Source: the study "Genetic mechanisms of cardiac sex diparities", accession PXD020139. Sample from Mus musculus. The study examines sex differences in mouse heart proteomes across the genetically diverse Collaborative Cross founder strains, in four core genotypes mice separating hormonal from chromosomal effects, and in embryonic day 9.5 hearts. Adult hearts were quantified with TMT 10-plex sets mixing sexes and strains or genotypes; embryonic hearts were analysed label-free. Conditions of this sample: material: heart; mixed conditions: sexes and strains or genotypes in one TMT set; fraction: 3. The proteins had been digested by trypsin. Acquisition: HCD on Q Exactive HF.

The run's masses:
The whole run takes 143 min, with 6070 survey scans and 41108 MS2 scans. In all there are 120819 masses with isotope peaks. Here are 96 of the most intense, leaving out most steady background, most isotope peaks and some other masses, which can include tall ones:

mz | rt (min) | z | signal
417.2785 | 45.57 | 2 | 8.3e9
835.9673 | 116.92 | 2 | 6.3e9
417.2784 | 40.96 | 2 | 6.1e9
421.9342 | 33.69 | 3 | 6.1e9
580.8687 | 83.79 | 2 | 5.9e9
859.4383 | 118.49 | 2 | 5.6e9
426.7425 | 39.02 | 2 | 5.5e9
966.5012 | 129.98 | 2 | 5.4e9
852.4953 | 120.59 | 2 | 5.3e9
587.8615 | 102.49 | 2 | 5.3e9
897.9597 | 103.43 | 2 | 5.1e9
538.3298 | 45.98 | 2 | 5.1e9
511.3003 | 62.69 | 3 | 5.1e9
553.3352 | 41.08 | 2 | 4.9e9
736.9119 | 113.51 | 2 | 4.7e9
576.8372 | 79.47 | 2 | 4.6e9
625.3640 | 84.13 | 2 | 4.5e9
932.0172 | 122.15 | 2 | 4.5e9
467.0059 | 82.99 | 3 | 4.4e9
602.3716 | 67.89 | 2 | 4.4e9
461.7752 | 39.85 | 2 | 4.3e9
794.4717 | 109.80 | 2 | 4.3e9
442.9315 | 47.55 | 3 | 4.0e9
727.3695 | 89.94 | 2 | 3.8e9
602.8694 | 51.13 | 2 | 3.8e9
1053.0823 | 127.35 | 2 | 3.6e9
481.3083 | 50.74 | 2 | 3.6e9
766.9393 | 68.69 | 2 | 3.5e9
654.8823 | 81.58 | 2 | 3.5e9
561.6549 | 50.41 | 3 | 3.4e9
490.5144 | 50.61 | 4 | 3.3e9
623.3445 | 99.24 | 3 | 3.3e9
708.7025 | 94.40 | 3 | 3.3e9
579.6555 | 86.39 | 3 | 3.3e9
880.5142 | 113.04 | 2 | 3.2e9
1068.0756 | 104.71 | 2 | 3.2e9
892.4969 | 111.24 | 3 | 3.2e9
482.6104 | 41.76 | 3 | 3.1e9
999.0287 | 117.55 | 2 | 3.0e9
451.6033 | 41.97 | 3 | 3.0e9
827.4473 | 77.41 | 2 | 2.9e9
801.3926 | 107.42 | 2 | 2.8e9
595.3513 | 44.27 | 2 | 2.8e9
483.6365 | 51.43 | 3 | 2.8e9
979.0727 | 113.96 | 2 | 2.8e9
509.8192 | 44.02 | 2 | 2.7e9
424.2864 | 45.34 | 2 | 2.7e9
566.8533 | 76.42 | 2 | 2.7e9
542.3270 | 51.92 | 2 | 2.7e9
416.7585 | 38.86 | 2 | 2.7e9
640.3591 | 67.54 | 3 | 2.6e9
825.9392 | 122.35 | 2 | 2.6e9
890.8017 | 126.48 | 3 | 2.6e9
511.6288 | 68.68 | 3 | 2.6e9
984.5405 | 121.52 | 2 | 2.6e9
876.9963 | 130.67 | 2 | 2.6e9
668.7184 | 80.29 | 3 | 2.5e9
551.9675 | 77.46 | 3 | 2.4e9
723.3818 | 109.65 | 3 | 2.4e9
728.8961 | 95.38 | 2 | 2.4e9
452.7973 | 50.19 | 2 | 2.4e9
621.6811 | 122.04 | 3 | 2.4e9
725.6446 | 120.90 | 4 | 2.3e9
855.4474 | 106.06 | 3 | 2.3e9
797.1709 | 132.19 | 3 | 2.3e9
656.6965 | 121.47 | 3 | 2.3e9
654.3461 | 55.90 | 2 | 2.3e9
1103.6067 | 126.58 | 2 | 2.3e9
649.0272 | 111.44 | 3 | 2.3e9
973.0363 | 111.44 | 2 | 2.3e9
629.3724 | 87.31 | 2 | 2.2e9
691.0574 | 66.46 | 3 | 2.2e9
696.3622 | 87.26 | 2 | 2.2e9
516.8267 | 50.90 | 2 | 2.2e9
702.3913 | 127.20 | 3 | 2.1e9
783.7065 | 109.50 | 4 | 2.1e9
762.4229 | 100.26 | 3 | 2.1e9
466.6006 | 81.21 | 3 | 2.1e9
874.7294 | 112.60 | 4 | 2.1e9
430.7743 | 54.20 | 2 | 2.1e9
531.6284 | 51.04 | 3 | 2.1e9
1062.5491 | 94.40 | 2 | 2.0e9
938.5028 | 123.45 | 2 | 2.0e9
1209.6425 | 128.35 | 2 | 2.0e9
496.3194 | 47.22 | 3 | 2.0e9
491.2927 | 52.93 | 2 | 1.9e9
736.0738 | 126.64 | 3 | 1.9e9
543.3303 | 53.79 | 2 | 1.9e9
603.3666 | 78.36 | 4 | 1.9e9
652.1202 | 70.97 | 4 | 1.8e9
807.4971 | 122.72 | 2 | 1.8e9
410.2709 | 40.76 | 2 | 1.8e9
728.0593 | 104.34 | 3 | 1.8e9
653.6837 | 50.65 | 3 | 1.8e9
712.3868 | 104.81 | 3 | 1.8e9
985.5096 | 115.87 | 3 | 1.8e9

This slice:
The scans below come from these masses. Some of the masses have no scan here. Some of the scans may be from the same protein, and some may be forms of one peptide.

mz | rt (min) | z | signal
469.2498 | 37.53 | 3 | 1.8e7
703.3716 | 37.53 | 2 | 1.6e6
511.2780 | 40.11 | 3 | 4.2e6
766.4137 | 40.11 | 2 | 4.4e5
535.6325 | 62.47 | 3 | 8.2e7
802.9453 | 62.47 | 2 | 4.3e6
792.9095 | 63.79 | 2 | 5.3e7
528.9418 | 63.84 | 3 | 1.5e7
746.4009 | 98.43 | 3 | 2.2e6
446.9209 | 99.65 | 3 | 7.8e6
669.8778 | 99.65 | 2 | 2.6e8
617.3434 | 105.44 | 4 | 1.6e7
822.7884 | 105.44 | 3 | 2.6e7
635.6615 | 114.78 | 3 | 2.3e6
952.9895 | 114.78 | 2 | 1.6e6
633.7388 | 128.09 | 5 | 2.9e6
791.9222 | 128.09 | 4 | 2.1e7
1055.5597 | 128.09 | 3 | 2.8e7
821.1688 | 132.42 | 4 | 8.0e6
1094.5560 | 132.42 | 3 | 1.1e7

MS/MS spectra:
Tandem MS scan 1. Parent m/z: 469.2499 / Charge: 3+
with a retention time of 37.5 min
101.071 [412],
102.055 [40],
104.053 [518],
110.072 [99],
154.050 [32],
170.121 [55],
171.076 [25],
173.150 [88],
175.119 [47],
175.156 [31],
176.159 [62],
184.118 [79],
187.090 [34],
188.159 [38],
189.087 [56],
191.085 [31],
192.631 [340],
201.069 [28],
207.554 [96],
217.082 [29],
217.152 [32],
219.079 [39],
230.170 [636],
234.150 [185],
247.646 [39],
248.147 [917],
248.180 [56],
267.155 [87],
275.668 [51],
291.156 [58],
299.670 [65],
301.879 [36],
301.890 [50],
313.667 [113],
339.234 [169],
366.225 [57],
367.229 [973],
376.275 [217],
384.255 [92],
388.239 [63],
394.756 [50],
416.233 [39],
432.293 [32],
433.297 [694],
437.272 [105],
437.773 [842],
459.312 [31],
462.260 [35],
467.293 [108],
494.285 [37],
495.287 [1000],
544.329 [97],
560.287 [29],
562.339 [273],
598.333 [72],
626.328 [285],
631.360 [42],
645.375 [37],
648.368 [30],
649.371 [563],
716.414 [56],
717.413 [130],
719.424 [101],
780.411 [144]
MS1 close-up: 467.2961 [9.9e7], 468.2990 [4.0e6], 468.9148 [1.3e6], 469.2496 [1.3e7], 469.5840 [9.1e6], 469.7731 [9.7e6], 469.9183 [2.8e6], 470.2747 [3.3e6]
Peak identities: y1 +K[TMT6plex] 376.275 | y2 +G 433.297 | y2^2 217.152 | y3 +E 562.339 | y4 +S 649.371 | y5 +M 780.411 | b1 +[TMT6plex]-H 367.229 | b1^2 184.118 | b2 +Q 495.287 | b2^2 248.147 | b3 +M 626.328 | b3^2 313.667 | y3-18 544.329 | y4-18 631.360 | a1 339.234 | a2 467.293 | a3 598.333 | int. SE-28 189.087 | int. MS-28 191.085 | int. MS-18 201.069 | int. SE 217.082 | int. MS 219.079 | Imm-Q 101.071 | Imm-E 102.055 | Imm-M 104.053 | Imm-H 110.072 | cleaved tag 230.170
Putative IDs:
1) [TMT6plex]-HQMMSEGK[TMT6plex] (confidence 99%)
From: Titin (Ttn, A2ASS6)

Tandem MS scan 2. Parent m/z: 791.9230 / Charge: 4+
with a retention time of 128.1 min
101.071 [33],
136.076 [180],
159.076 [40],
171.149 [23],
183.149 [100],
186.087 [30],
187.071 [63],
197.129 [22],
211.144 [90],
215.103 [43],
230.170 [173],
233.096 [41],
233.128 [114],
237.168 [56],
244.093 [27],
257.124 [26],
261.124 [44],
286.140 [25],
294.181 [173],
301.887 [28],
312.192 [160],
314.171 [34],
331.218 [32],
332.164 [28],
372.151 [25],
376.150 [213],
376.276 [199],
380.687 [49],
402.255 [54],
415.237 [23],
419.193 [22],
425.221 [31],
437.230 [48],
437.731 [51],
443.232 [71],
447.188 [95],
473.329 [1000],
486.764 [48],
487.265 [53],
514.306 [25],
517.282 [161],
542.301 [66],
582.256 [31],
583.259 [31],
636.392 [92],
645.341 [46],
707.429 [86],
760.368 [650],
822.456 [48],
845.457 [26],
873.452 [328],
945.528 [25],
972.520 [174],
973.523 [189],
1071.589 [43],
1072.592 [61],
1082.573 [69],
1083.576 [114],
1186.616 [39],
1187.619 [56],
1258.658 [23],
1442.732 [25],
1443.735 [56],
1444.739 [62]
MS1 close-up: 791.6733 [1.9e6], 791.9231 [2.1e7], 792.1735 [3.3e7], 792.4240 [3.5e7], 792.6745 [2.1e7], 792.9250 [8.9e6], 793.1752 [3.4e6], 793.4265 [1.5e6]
Peak identities: y1 +K[TMT6plex] 376.276 | y2 +P 473.329 | y2^2 237.168 | y3 +Y 636.392 | y4 +A 707.429 | y5 +D 822.456 | y7 +PY 1082.573 | b1 +[TMT6plex]-T 331.218 | b2 +A 402.255 | b3 +D 517.282 | b4 +Q 645.341 | b5 +D 760.368 | b6 +L 873.452 | b7 +V 972.520 | b8 +V 1071.589 | b9 +D 1186.616 | b12 +AGQ 1442.732 | a6 845.457 | int. AD-28 159.076 | int. PL-28 183.149 | int. GQ 186.087 | int. AD 187.071 | int. VP 197.129 | int. PL 211.144 | int. VD 215.103 | int. TM 233.096 | int. PY-28 233.128 | int. DQ 244.093 | int. AGQ 257.124 | int. PY 261.124 | int. VDA 286.140 | int. PLT-18 294.181 | int. PLT 312.192 | int. VVD 314.171 | int. TMV 332.164 | int. DAGQ 372.151 | int. PYD 376.150 | int. PLTM 443.232 | int. PYDA 447.188 | int. PLTMV 542.301 | Imm-Q 101.071 | Imm-Y 136.076 | cleaved tag 230.170 | b7 iso1 973.523 | b9 iso1 1187.619
Putative IDs:
1) [TMT6plex]-TADQDLVVDAGQPLTMVVPYDAYPK[TMT6plex] (confidence 99%)
From: Titin (Ttn, A2ASS6)

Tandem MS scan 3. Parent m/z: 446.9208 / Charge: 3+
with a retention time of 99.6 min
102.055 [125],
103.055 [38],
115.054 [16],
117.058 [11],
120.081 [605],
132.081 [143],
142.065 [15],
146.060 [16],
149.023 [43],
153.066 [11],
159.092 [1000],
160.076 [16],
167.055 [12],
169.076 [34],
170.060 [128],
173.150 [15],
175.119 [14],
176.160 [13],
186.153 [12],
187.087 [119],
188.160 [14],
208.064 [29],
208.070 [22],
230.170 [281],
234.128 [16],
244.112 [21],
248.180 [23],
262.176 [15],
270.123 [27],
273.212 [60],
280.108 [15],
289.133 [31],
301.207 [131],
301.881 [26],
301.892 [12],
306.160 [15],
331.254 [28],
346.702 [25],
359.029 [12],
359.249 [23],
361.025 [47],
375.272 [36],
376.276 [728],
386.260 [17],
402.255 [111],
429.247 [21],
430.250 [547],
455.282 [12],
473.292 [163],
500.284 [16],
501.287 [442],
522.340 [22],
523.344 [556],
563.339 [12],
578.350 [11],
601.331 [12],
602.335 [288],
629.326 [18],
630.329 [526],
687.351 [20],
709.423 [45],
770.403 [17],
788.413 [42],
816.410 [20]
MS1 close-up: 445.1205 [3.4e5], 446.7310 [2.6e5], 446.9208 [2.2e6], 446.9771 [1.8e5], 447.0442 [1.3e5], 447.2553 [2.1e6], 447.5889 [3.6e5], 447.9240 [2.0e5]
Peak identities: y1 +K[TMT6plex] 376.276 | y2 +F 523.344 | y2^2 262.176 | y3 +W 709.423 | b1 +[TMT6plex]-A 301.207 | b2 +E 430.250 | b3 +A 501.287 | b4 +E 630.329 | b5 +W 816.410 | y1-17 359.249 | y3-17^2 346.702 | a1 273.212 | a2 402.255 | a3 473.292 | a4 602.335 | a5 788.413 | Imm-E 102.055 | Imm-F 120.081 | Imm-W 159.092 | cleaved tag 230.170
Putative IDs:
1) [TMT6plex]-AEAEWFK[TMT6plex] (confidence 99%)
From: Titin (Ttn, A2ASS6)

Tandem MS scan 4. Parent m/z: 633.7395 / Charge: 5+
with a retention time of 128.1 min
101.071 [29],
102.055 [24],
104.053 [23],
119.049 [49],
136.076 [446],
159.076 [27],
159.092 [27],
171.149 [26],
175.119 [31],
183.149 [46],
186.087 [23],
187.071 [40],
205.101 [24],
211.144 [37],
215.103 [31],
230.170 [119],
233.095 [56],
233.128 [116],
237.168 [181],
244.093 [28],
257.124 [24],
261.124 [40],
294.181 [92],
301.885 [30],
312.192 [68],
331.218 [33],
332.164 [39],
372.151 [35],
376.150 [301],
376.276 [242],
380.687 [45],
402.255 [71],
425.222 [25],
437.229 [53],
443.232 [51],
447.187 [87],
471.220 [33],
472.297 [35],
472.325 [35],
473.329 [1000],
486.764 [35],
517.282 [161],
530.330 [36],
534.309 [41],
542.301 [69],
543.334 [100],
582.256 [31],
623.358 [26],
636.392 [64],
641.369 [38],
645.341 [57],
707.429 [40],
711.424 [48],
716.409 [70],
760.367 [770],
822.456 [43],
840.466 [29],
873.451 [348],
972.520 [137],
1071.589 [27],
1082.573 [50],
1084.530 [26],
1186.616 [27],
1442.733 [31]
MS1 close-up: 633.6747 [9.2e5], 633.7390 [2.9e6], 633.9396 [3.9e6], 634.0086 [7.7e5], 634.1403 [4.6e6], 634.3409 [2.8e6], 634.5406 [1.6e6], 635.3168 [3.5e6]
The same neutral mass as scan 2, at another charge and at about the same time. Recurring here: scan 2's b12, y1, y2, y2^2, y3, y4, y5 and y7.
Peak identities: y1 +K[TMT6plex] 376.276 | y2 +P 473.329 | y2^2 237.168 | y3 +Y 636.392 | y4 +A 707.429 | y5 +D 822.456 | y7 +PY 1082.573 | b1 +[TMT6plex]-T 331.218 | b2 +A 402.255 | b3 +D 517.282 | b4 +Q 645.341 | b5 +D 760.367 | b6 +L 873.451 | b7 +V 972.520 | b8 +V 1071.589 | b9 +D 1186.616 | b12 +AGQ 1442.733 | int. AD-28 159.076 | int. PL-28 183.149 | int. GQ 186.087 | int. AD 187.071 | int. TM-28 205.101 | int. PL 211.144 | int. VD 215.103 | int. TM 233.095 | int. PY-28 233.128 | int. DQ 244.093 | int. AGQ 257.124 | int. PY 261.124 | int. PLT-18 294.181 | int. PLT 312.192 | int. TMV 332.164 | int. DAGQ 372.151 | int. PYD 376.150 | int. PLTM 443.232 | int. PYDA 447.187 | int. PLTMV 542.301 | int. PLTMVV 641.369 | Imm-Q 101.071 | Imm-M 104.053 | Imm-Y 136.076 | cleaved tag 230.170
Putative IDs:
1) [TMT6plex]-TADQDLVVDAGQPLTMVVPYDAYPK[TMT6plex] (confidence 99%)
From: Titin (Ttn, A2ASS6)
Probable second peptide in the scan: [TMT6plex]-LEAPAEEDVWEILR [z=3] - y1 175.119 | b2 472.297 | y4 530.330 | b3 543.334 | b5 711.424 | y5 716.409 | b6 840.466 | b8 1084.530

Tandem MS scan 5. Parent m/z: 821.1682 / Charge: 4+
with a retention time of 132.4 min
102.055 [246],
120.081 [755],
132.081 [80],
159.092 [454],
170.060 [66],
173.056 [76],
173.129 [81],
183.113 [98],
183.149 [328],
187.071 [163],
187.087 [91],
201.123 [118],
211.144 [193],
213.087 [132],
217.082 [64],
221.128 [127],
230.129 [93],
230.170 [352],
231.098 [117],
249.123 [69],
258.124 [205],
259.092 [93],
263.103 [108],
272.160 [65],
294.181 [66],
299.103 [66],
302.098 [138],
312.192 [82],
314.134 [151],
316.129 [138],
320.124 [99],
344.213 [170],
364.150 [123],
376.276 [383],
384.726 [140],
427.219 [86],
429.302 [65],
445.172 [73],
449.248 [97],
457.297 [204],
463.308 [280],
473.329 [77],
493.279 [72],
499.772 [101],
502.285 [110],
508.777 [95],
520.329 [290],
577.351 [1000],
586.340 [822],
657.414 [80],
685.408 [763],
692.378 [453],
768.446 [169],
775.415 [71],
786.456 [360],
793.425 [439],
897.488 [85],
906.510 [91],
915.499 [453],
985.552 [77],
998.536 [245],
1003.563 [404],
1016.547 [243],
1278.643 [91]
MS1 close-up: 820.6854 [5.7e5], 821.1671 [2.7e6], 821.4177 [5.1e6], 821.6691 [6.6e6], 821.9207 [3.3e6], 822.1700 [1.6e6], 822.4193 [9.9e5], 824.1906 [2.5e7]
Peak identities: y1 +K[TMT6plex] 376.276 | y2 +S 463.308 | y3 +G 520.329 | y4 +G 577.351 | y5 +D 692.378 | y6 +T 793.425 | y7 +L 906.510 | y8 +P 1003.563 | y8^2 502.285 | b1 +[TMT6plex]-N 344.213 | b2 +L 457.297 | b3 +E 586.340 | b4 +V 685.408 | b5 +T 786.456 | b6 +E 915.499 | b7 +T 1016.547 | b9 +FD 1278.643 | y6-18 775.415 | y8-18 985.552 | y8-18^2 493.279 | b5-18 768.446 | b6-18 897.488 | b7-18 998.536 | a2 429.302 | a4 657.414 | int. DG 173.056 | int. VT-28 173.129 | int. VT-18 183.113 | int. PL-28 183.149 | int. GE 187.071 | int. VT 201.123 | int. PL 211.144 | int. TE-18 213.087 | int. TD 217.082 | int. TF-28 221.128 | int. AW-28 230.129 | int. TE 231.098 | int. TF 249.123 | int. AW 258.124 | int. EE 259.092 | int. FD 263.103 | int. SLA 272.160 | int. PLT-18 294.181 | int. DGE 302.098 | int. PLT 312.192 | int. WE 316.129 | int. FDG 320.124 | int. TFD 364.150 | int. PLTD 427.219 | int. WEE 445.172 | Imm-E 102.055 | Imm-F 120.081 | Imm-W 159.092 | cleaved tag 230.170
Putative IDs:
1) [TMT6plex]-NLEVTETFDGEVSLAWEEPLTDGGSK[TMT6plex] (confidence 99%)
From: Titin (Ttn, A2ASS6)

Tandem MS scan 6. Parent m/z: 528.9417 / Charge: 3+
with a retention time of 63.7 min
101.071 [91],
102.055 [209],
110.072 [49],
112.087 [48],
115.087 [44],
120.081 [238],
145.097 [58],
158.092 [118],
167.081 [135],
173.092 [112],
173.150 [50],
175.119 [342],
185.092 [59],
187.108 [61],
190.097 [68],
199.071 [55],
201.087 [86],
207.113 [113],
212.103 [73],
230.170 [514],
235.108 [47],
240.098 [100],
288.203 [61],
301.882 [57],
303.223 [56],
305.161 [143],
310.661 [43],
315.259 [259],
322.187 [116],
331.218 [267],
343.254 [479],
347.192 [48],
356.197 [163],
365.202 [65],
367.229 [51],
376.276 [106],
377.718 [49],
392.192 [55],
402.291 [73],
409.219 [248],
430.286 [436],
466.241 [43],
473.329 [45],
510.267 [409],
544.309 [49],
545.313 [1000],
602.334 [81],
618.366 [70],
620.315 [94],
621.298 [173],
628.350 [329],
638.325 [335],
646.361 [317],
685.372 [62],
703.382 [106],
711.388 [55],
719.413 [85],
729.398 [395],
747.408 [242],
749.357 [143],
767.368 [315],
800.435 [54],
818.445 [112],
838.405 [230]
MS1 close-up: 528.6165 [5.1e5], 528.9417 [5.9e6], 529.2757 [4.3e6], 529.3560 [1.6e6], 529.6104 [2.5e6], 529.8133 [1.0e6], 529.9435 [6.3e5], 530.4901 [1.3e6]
Peak identities: y1 +R 175.119 | y2 +F 322.187 | y3 +S 409.219 | y4 +T 510.267 | y5 +Q 638.325 | y6 +E 767.368 | y7 +A 838.405 | b1 +[TMT6plex]-T 331.218 | b2 +V 430.286 | b3 +D 545.313 | b4 +T 646.361 | b5 +T 747.408 | b6 +A 818.445 | y1-17 158.092 | y2-17 305.161 | y3-17 392.192 | y5-18 620.315 | y5-17 621.298 | y5-18^2 310.661 | y6-18 749.357 | b4-18 628.350 | b5-18 729.398 | b6-18 800.435 | a1 303.223 | a2 402.291 | a4 618.366 | a5 719.413 | int. TA-28 145.097 | int. TA 173.092 | int. AE 201.087 | int. SF-28 207.113 | int. SF 235.108 | Imm-Q 101.071 | Imm-E 102.055 | Imm-R-17 112.087 | Imm-F 120.081 | cleaved tag 230.170
Putative IDs:
1) [TMT6plex]-TVDTTAEQTSFR (confidence 99%)
From: Titin (Ttn, A2ASS6)

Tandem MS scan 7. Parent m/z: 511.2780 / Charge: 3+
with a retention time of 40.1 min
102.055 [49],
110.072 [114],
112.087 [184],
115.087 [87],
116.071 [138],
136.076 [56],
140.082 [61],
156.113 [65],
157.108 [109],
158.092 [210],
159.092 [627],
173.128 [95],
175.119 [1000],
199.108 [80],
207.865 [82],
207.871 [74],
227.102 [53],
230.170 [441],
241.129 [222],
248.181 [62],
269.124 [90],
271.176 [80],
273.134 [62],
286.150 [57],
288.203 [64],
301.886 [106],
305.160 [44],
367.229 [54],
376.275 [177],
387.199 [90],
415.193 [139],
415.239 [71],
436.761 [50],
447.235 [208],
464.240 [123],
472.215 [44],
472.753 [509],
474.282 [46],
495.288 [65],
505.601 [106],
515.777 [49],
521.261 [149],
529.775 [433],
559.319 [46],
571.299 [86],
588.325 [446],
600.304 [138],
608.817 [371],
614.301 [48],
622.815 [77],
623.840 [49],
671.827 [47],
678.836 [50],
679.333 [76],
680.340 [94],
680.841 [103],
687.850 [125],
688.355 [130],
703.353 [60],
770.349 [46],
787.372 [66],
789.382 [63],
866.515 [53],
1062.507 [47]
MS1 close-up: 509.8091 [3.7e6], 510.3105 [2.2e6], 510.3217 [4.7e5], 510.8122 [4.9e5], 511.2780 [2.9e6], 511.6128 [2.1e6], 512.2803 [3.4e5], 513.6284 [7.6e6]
Peak identities: y1 +R 175.119 | y2 +I 288.203 | y3 +W 474.282 | y4 +N 588.325 | y5 +D 703.353 | y7^2 +GK[TMT6plex] 559.319 | y8^2 +E 623.840 | y9^2 +E 688.355 | b2 +RE 286.150 | b3 +E 415.193 | b4 +G 472.215 | b5^2 +K[TMT6plex] 415.239 | b6^2 +D 472.753 | b7^2 +N 529.775 | b8^2 +W 622.815 | y1-18 157.108 | y1-17 158.092 | y2-17 271.176 | y4-17 571.299 | b2-17 269.124 | b6-17^2 464.240 | b7-17^2 521.261 | b8-17^2 614.301 | a3 387.199 | prec-17^3 505.601 | Imm-E 102.055 | Imm-R-17 112.087 | Imm-W 159.092 | cleaved tag 230.170
Putative IDs:
1) REEGK[TMT6plex]DNWIR (confidence 99%)
From: Titin (Ttn, A2ASS6)

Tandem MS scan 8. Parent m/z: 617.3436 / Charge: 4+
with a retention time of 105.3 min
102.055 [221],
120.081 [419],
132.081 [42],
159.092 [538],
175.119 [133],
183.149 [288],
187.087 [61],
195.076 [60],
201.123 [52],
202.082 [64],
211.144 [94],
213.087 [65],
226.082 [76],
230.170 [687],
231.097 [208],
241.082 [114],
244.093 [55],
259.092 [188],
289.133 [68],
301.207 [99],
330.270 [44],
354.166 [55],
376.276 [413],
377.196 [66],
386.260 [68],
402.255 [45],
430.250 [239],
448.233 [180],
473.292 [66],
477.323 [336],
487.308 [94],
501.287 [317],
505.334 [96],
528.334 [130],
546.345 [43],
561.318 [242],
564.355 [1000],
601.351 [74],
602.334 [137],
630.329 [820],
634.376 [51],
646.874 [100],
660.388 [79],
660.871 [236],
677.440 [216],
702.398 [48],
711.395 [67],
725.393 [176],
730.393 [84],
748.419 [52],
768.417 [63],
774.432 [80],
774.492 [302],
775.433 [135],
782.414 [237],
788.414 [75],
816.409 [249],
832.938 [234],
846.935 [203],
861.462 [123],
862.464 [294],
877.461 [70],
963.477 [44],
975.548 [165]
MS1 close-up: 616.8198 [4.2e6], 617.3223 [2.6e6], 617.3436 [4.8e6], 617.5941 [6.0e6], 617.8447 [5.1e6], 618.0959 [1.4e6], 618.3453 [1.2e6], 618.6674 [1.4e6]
Compared with scan 3, this peptide measures about 1127.60 Da heavier. The peaks in common include scan 3's b1, b2, b3, b4, b5 and y1.
Peak identities: y1 +K[TMT6plex] 376.276 | y2 +T 477.323 | y3 +S 564.355 | y4 +L 677.440 | y5 +P 774.492 | b1 +[TMT6plex]-A 301.207 | b2 +E 430.250 | b3 +A 501.287 | b4 +E 630.329 | b5 +W 816.409 | b6 +F 963.477 | b7^2 +K[TMT6plex] 660.871 | b8^2 +E 725.393 | b9^2 +N 782.414 | b10^2 +E 846.935 | y3-18 546.345 | a2 402.255 | a3 473.292 | a4 602.334 | a5 788.414 | int. PL-28 183.149 | int. LS 201.123 | int. PL 211.144 | int. EN-18 226.082 | int. EN 244.093 | int. K[TMT6plex]E 487.308 | int. FK[TMT6plex] 505.334 | int. K[TMT6plex]EN 601.351 | int. FK[TMT6plex]E 634.376 | int. K[TMT6plex]ENE 730.393 | int. FK[TMT6plex]EN 748.419 | Imm-E 102.055 | Imm-F 120.081 | Imm-W 159.092 | cleaved tag 230.170
Putative IDs:
1) [TMT6plex]-AEAEWFK[TMT6plex]ENEPLSTK[TMT6plex] (confidence 99%)
From: Titin (Ttn, A2ASS6)

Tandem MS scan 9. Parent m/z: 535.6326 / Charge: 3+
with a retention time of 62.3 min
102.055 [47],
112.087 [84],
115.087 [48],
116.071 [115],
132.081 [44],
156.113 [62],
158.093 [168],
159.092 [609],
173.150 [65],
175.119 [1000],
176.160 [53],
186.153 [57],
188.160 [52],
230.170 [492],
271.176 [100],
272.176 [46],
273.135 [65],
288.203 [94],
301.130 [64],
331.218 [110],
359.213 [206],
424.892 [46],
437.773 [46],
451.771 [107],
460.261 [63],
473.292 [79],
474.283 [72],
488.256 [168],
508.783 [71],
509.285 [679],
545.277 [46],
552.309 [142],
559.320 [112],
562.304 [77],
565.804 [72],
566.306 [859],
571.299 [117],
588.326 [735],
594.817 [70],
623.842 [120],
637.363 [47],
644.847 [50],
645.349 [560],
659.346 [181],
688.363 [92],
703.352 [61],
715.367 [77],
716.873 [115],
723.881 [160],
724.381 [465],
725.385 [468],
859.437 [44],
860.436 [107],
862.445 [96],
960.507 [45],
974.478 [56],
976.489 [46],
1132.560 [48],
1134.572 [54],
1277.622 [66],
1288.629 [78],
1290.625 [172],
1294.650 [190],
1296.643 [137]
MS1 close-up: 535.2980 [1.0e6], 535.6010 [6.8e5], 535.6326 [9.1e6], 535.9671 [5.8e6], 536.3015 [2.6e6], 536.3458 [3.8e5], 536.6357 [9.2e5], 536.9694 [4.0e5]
Compared with scan 7, this peptide measures about 73.06 Da heavier. Recurring here: scan 7's y1, y2, y3, y4, y5, y7^2 and y8^2. Moved by the same mass, divided by the ion's charge: scan 7's b2 to 359.213 (b1 here), b3 to 488.256 (b2 here), b4 to 545.277 (b3 here), b5^2 to 451.771 (b4^2 here), b6^2 to 509.285 (b5^2 here).
Peak identities: y1 +R 175.119 | y2 +I 288.203 | y3 +W 474.283 | y4 +N 588.326 | y5 +D 703.352 | y7^2 +GK[TMT6plex] 559.320 | y8^2 +E 623.842 | b1 +[TMT6plex]-E 359.213 | b2 +E 488.256 | b3 +G 545.277 | b4^2 +K[TMT6plex] 451.771 | b5^2 +D 509.285 | b6^2 +N 566.306 | b7^2 +W 659.346 | y1-17 158.093 | y2-17 271.176 | y4-17 571.299 | a1 331.218 | a2 460.261 | int. NW-28 273.135 | int. NW 301.130 | int. K[TMT6plex]D 473.292 | Imm-E 102.055 | Imm-R-17 112.087 | Imm-W 159.092 | cleaved tag 230.170
Putative IDs:
1) [TMT6plex]-EEGK[TMT6plex]DNWIR (confidence 99%)
From: Titin (Ttn, A2ASS6)

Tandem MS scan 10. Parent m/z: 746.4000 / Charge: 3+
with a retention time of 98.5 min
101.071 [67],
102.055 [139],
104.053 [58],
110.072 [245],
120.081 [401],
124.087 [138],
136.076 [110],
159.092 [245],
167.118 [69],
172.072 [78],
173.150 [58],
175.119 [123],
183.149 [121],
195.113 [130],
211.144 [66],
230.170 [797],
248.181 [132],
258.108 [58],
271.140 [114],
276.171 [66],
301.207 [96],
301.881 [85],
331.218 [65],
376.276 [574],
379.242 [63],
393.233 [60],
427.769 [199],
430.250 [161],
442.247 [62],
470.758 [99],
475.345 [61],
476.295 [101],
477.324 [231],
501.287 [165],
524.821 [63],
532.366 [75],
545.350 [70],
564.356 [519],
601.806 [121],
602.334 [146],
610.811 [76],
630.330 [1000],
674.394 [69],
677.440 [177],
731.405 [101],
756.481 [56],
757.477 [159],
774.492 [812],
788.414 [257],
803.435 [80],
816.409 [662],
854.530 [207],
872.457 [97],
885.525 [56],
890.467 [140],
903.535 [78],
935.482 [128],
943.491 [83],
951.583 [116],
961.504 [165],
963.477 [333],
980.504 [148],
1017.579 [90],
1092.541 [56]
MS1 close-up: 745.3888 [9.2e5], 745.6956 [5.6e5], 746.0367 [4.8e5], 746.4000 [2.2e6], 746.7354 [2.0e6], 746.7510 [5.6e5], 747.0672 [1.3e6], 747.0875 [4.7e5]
Compared with scan 8, the neutral mass is about 229.17 Da lighter. The peaks in common include that scan's y1, y2, y3, y4 and y5. Shifted by that mass, divided by the ion's charge: that scan's b8^2 to 610.811.
Peak identities: y1 +K[TMT6plex] 376.276 | y2 +T 477.324 | y3 +S 564.356 | y4 +L 677.440 | y5 +P 774.492 | y6 +E 903.535 | y7 +N 1017.579 | b8^2 610.811 | y5-18 756.481 | y6-18 885.525 | b8-18^2 601.806 | Imm-E 102.055 | Imm-F 120.081 | Imm-W 159.092 | cleaved tag 230.170
Putative IDs:
1) AEAEWFK[TMT6plex]ENEPLSTK[TMT6plex] (confidence 99%)
From: Titin (Ttn, A2ASS6)

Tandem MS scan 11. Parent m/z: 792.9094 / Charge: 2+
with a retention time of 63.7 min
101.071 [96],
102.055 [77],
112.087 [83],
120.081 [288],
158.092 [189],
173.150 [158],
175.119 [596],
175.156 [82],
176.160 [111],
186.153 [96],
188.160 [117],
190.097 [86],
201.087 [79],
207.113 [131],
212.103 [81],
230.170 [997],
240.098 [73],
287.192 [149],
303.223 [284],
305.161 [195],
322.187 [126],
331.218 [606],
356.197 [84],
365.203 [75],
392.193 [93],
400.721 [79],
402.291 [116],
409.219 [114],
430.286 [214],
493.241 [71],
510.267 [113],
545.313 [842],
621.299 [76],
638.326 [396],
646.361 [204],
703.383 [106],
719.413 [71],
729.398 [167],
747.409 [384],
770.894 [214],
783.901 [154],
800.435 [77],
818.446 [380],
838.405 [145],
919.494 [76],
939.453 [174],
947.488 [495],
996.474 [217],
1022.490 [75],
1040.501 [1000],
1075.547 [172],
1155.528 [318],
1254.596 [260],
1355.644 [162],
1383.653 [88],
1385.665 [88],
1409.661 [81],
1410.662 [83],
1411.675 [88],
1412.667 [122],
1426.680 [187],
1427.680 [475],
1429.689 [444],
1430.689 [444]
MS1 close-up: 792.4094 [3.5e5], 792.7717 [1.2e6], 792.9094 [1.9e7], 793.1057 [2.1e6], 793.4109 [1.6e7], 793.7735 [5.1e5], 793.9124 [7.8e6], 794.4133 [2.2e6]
Same neutral mass as scan 6, in a different charge state and at about the same time. Recurring here: scan 6's b5, b6, y1, y2, y3, y4, y5 and y7.
Peak identities: y1 +R 175.119 | y2 +F 322.187 | y3 +S 409.219 | y4 +T 510.267 | y5 +Q 638.326 | y7 +AE 838.405 | y8 +T 939.453 | y9 +T 1040.501 | y10 +D 1155.528 | y11 +V 1254.596 | b1 +[TMT6plex]-T 331.218 | b2 +V 430.286 | b3 +D 545.313 | b4 +T 646.361 | b5 +T 747.409 | b6 +A 818.446 | b7 +E 947.488 | b8 +Q 1075.547 | y1-17 158.092 | y2-17 305.161 | y3-17 392.193 | y4-17 493.241 | y5-17 621.299 | y9-18 1022.490 | b5-18 729.398 | b6-18 800.435 | a1 303.223 | a2 402.291 | a5 719.413 | a7 919.494 | prec-18^2 783.901 | int. AE 201.087 | Imm-Q 101.071 | Imm-E 102.055 | Imm-R-17 112.087 | Imm-F 120.081 | cleaved tag 230.170
Putative IDs:
1) [TMT6plex]-TVDTTAEQTSFR (confidence 99%)
From: Titin (Ttn, A2ASS6)

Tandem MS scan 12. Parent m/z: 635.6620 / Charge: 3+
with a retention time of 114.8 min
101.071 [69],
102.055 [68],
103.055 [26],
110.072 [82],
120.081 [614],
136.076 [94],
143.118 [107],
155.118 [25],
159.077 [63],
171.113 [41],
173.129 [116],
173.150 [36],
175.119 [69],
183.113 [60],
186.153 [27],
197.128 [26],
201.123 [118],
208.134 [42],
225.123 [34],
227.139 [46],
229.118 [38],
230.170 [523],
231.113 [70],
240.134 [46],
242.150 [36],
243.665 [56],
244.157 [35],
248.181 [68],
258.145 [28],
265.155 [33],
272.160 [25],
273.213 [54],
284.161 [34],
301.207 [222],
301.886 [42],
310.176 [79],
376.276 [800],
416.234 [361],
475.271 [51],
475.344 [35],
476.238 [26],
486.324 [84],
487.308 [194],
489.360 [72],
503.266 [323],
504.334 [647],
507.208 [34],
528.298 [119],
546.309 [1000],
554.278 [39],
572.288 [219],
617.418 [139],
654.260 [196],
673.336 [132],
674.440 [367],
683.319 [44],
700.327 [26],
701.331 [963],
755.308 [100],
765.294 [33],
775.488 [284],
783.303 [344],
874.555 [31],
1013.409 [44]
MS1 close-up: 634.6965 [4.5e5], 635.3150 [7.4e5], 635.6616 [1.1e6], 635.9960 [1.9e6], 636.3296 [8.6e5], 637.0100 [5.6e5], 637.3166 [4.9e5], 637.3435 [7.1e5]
Peak identities: y1 +K[TMT6plex] 376.276 | y2 +Q 504.334 | y3 +L 617.418 | y4 +G 674.440 | y5 +T 775.488 | y6 +V 874.555 | b1 +[TMT6plex]-A 301.207 | b2 +D 416.234 | b3 +S 503.266 | b4 +C[Trioxidation] 654.260 | b5 +E 783.303 | y2-18 486.324 | y2-17 487.308 | y2-17^2 244.157 | b5-18 765.294 | b7-18 1013.409 | a1 273.213 | a3 475.271 | a5 755.308 | int. GL-28 143.118 | int. TG 159.077 | int. GL 171.113 | int. TV-28 173.129 | int. TV-18 183.113 | int. TV 201.123 | int. VTG-18 240.134 | int. LQ 242.150 | int. VTG 258.145 | int. TGL 272.160 | Imm-Q 101.071 | Imm-E 102.055 | Imm-F 120.081 | cleaved tag 230.170
Putative IDs:
1) [TMT6plex]-ADSC[Trioxidation]EFTVTGLQK[TMT6plex] (confidence 90%)
From: Titin (Ttn, A2ASS6)

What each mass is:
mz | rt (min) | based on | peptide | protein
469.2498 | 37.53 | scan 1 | [TMT6plex]-HQMMSEGK[TMT6plex] | Ttn
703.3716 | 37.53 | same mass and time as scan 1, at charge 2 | [TMT6plex]-HQMMSEGK[TMT6plex] | Ttn
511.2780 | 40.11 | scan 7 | REEGK[TMT6plex]DNWIR | Ttn
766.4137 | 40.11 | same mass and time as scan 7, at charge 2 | REEGK[TMT6plex]DNWIR | Ttn
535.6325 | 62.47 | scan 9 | [TMT6plex]-EEGK[TMT6plex]DNWIR | Ttn
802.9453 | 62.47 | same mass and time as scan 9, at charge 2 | [TMT6plex]-EEGK[TMT6plex]DNWIR | Ttn
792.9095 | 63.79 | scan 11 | [TMT6plex]-TVDTTAEQTSFR | Ttn
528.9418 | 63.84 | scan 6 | [TMT6plex]-TVDTTAEQTSFR | Ttn
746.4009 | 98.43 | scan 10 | AEAEWFK[TMT6plex]ENEPLSTK[TMT6plex] | Ttn
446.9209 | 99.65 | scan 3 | [TMT6plex]-AEAEWFK[TMT6plex] | Ttn
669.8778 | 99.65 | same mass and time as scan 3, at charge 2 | [TMT6plex]-AEAEWFK[TMT6plex] | Ttn
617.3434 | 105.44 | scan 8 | [TMT6plex]-AEAEWFK[TMT6plex]ENEPLSTK[TMT6plex] | Ttn
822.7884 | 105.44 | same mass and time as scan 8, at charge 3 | [TMT6plex]-AEAEWFK[TMT6plex]ENEPLSTK[TMT6plex] | Ttn
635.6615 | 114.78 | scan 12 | [TMT6plex]-ADSC[Trioxidation]EFTVTGLQK[TMT6plex] | Ttn
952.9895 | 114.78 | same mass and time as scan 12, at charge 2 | [TMT6plex]-ADSC[Trioxidation]EFTVTGLQK[TMT6plex] | Ttn
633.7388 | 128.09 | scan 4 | [TMT6plex]-TADQDLVVDAGQPLTMVVPYDAYPK[TMT6plex] | Ttn
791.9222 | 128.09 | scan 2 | [TMT6plex]-TADQDLVVDAGQPLTMVVPYDAYPK[TMT6plex] | Ttn
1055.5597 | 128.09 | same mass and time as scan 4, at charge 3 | [TMT6plex]-TADQDLVVDAGQPLTMVVPYDAYPK[TMT6plex] | Ttn
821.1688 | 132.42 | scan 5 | [TMT6plex]-NLEVTETFDGEVSLAWEEPLTDGGSK[TMT6plex] | Ttn
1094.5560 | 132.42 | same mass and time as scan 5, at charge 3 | [TMT6plex]-NLEVTETFDGEVSLAWEEPLTDGGSK[TMT6plex] | Ttn

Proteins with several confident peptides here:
- Scans 1, 2, 3, 4, 5, 6, 7, 8, 9, 10, 11 and 12: 9 peptides of Titin (Ttn, A2ASS6). These scans cover residues 14746-14753, 14793-14844, 14884-14909, 14932-14944 and 15120-15129 of its 35213 residues.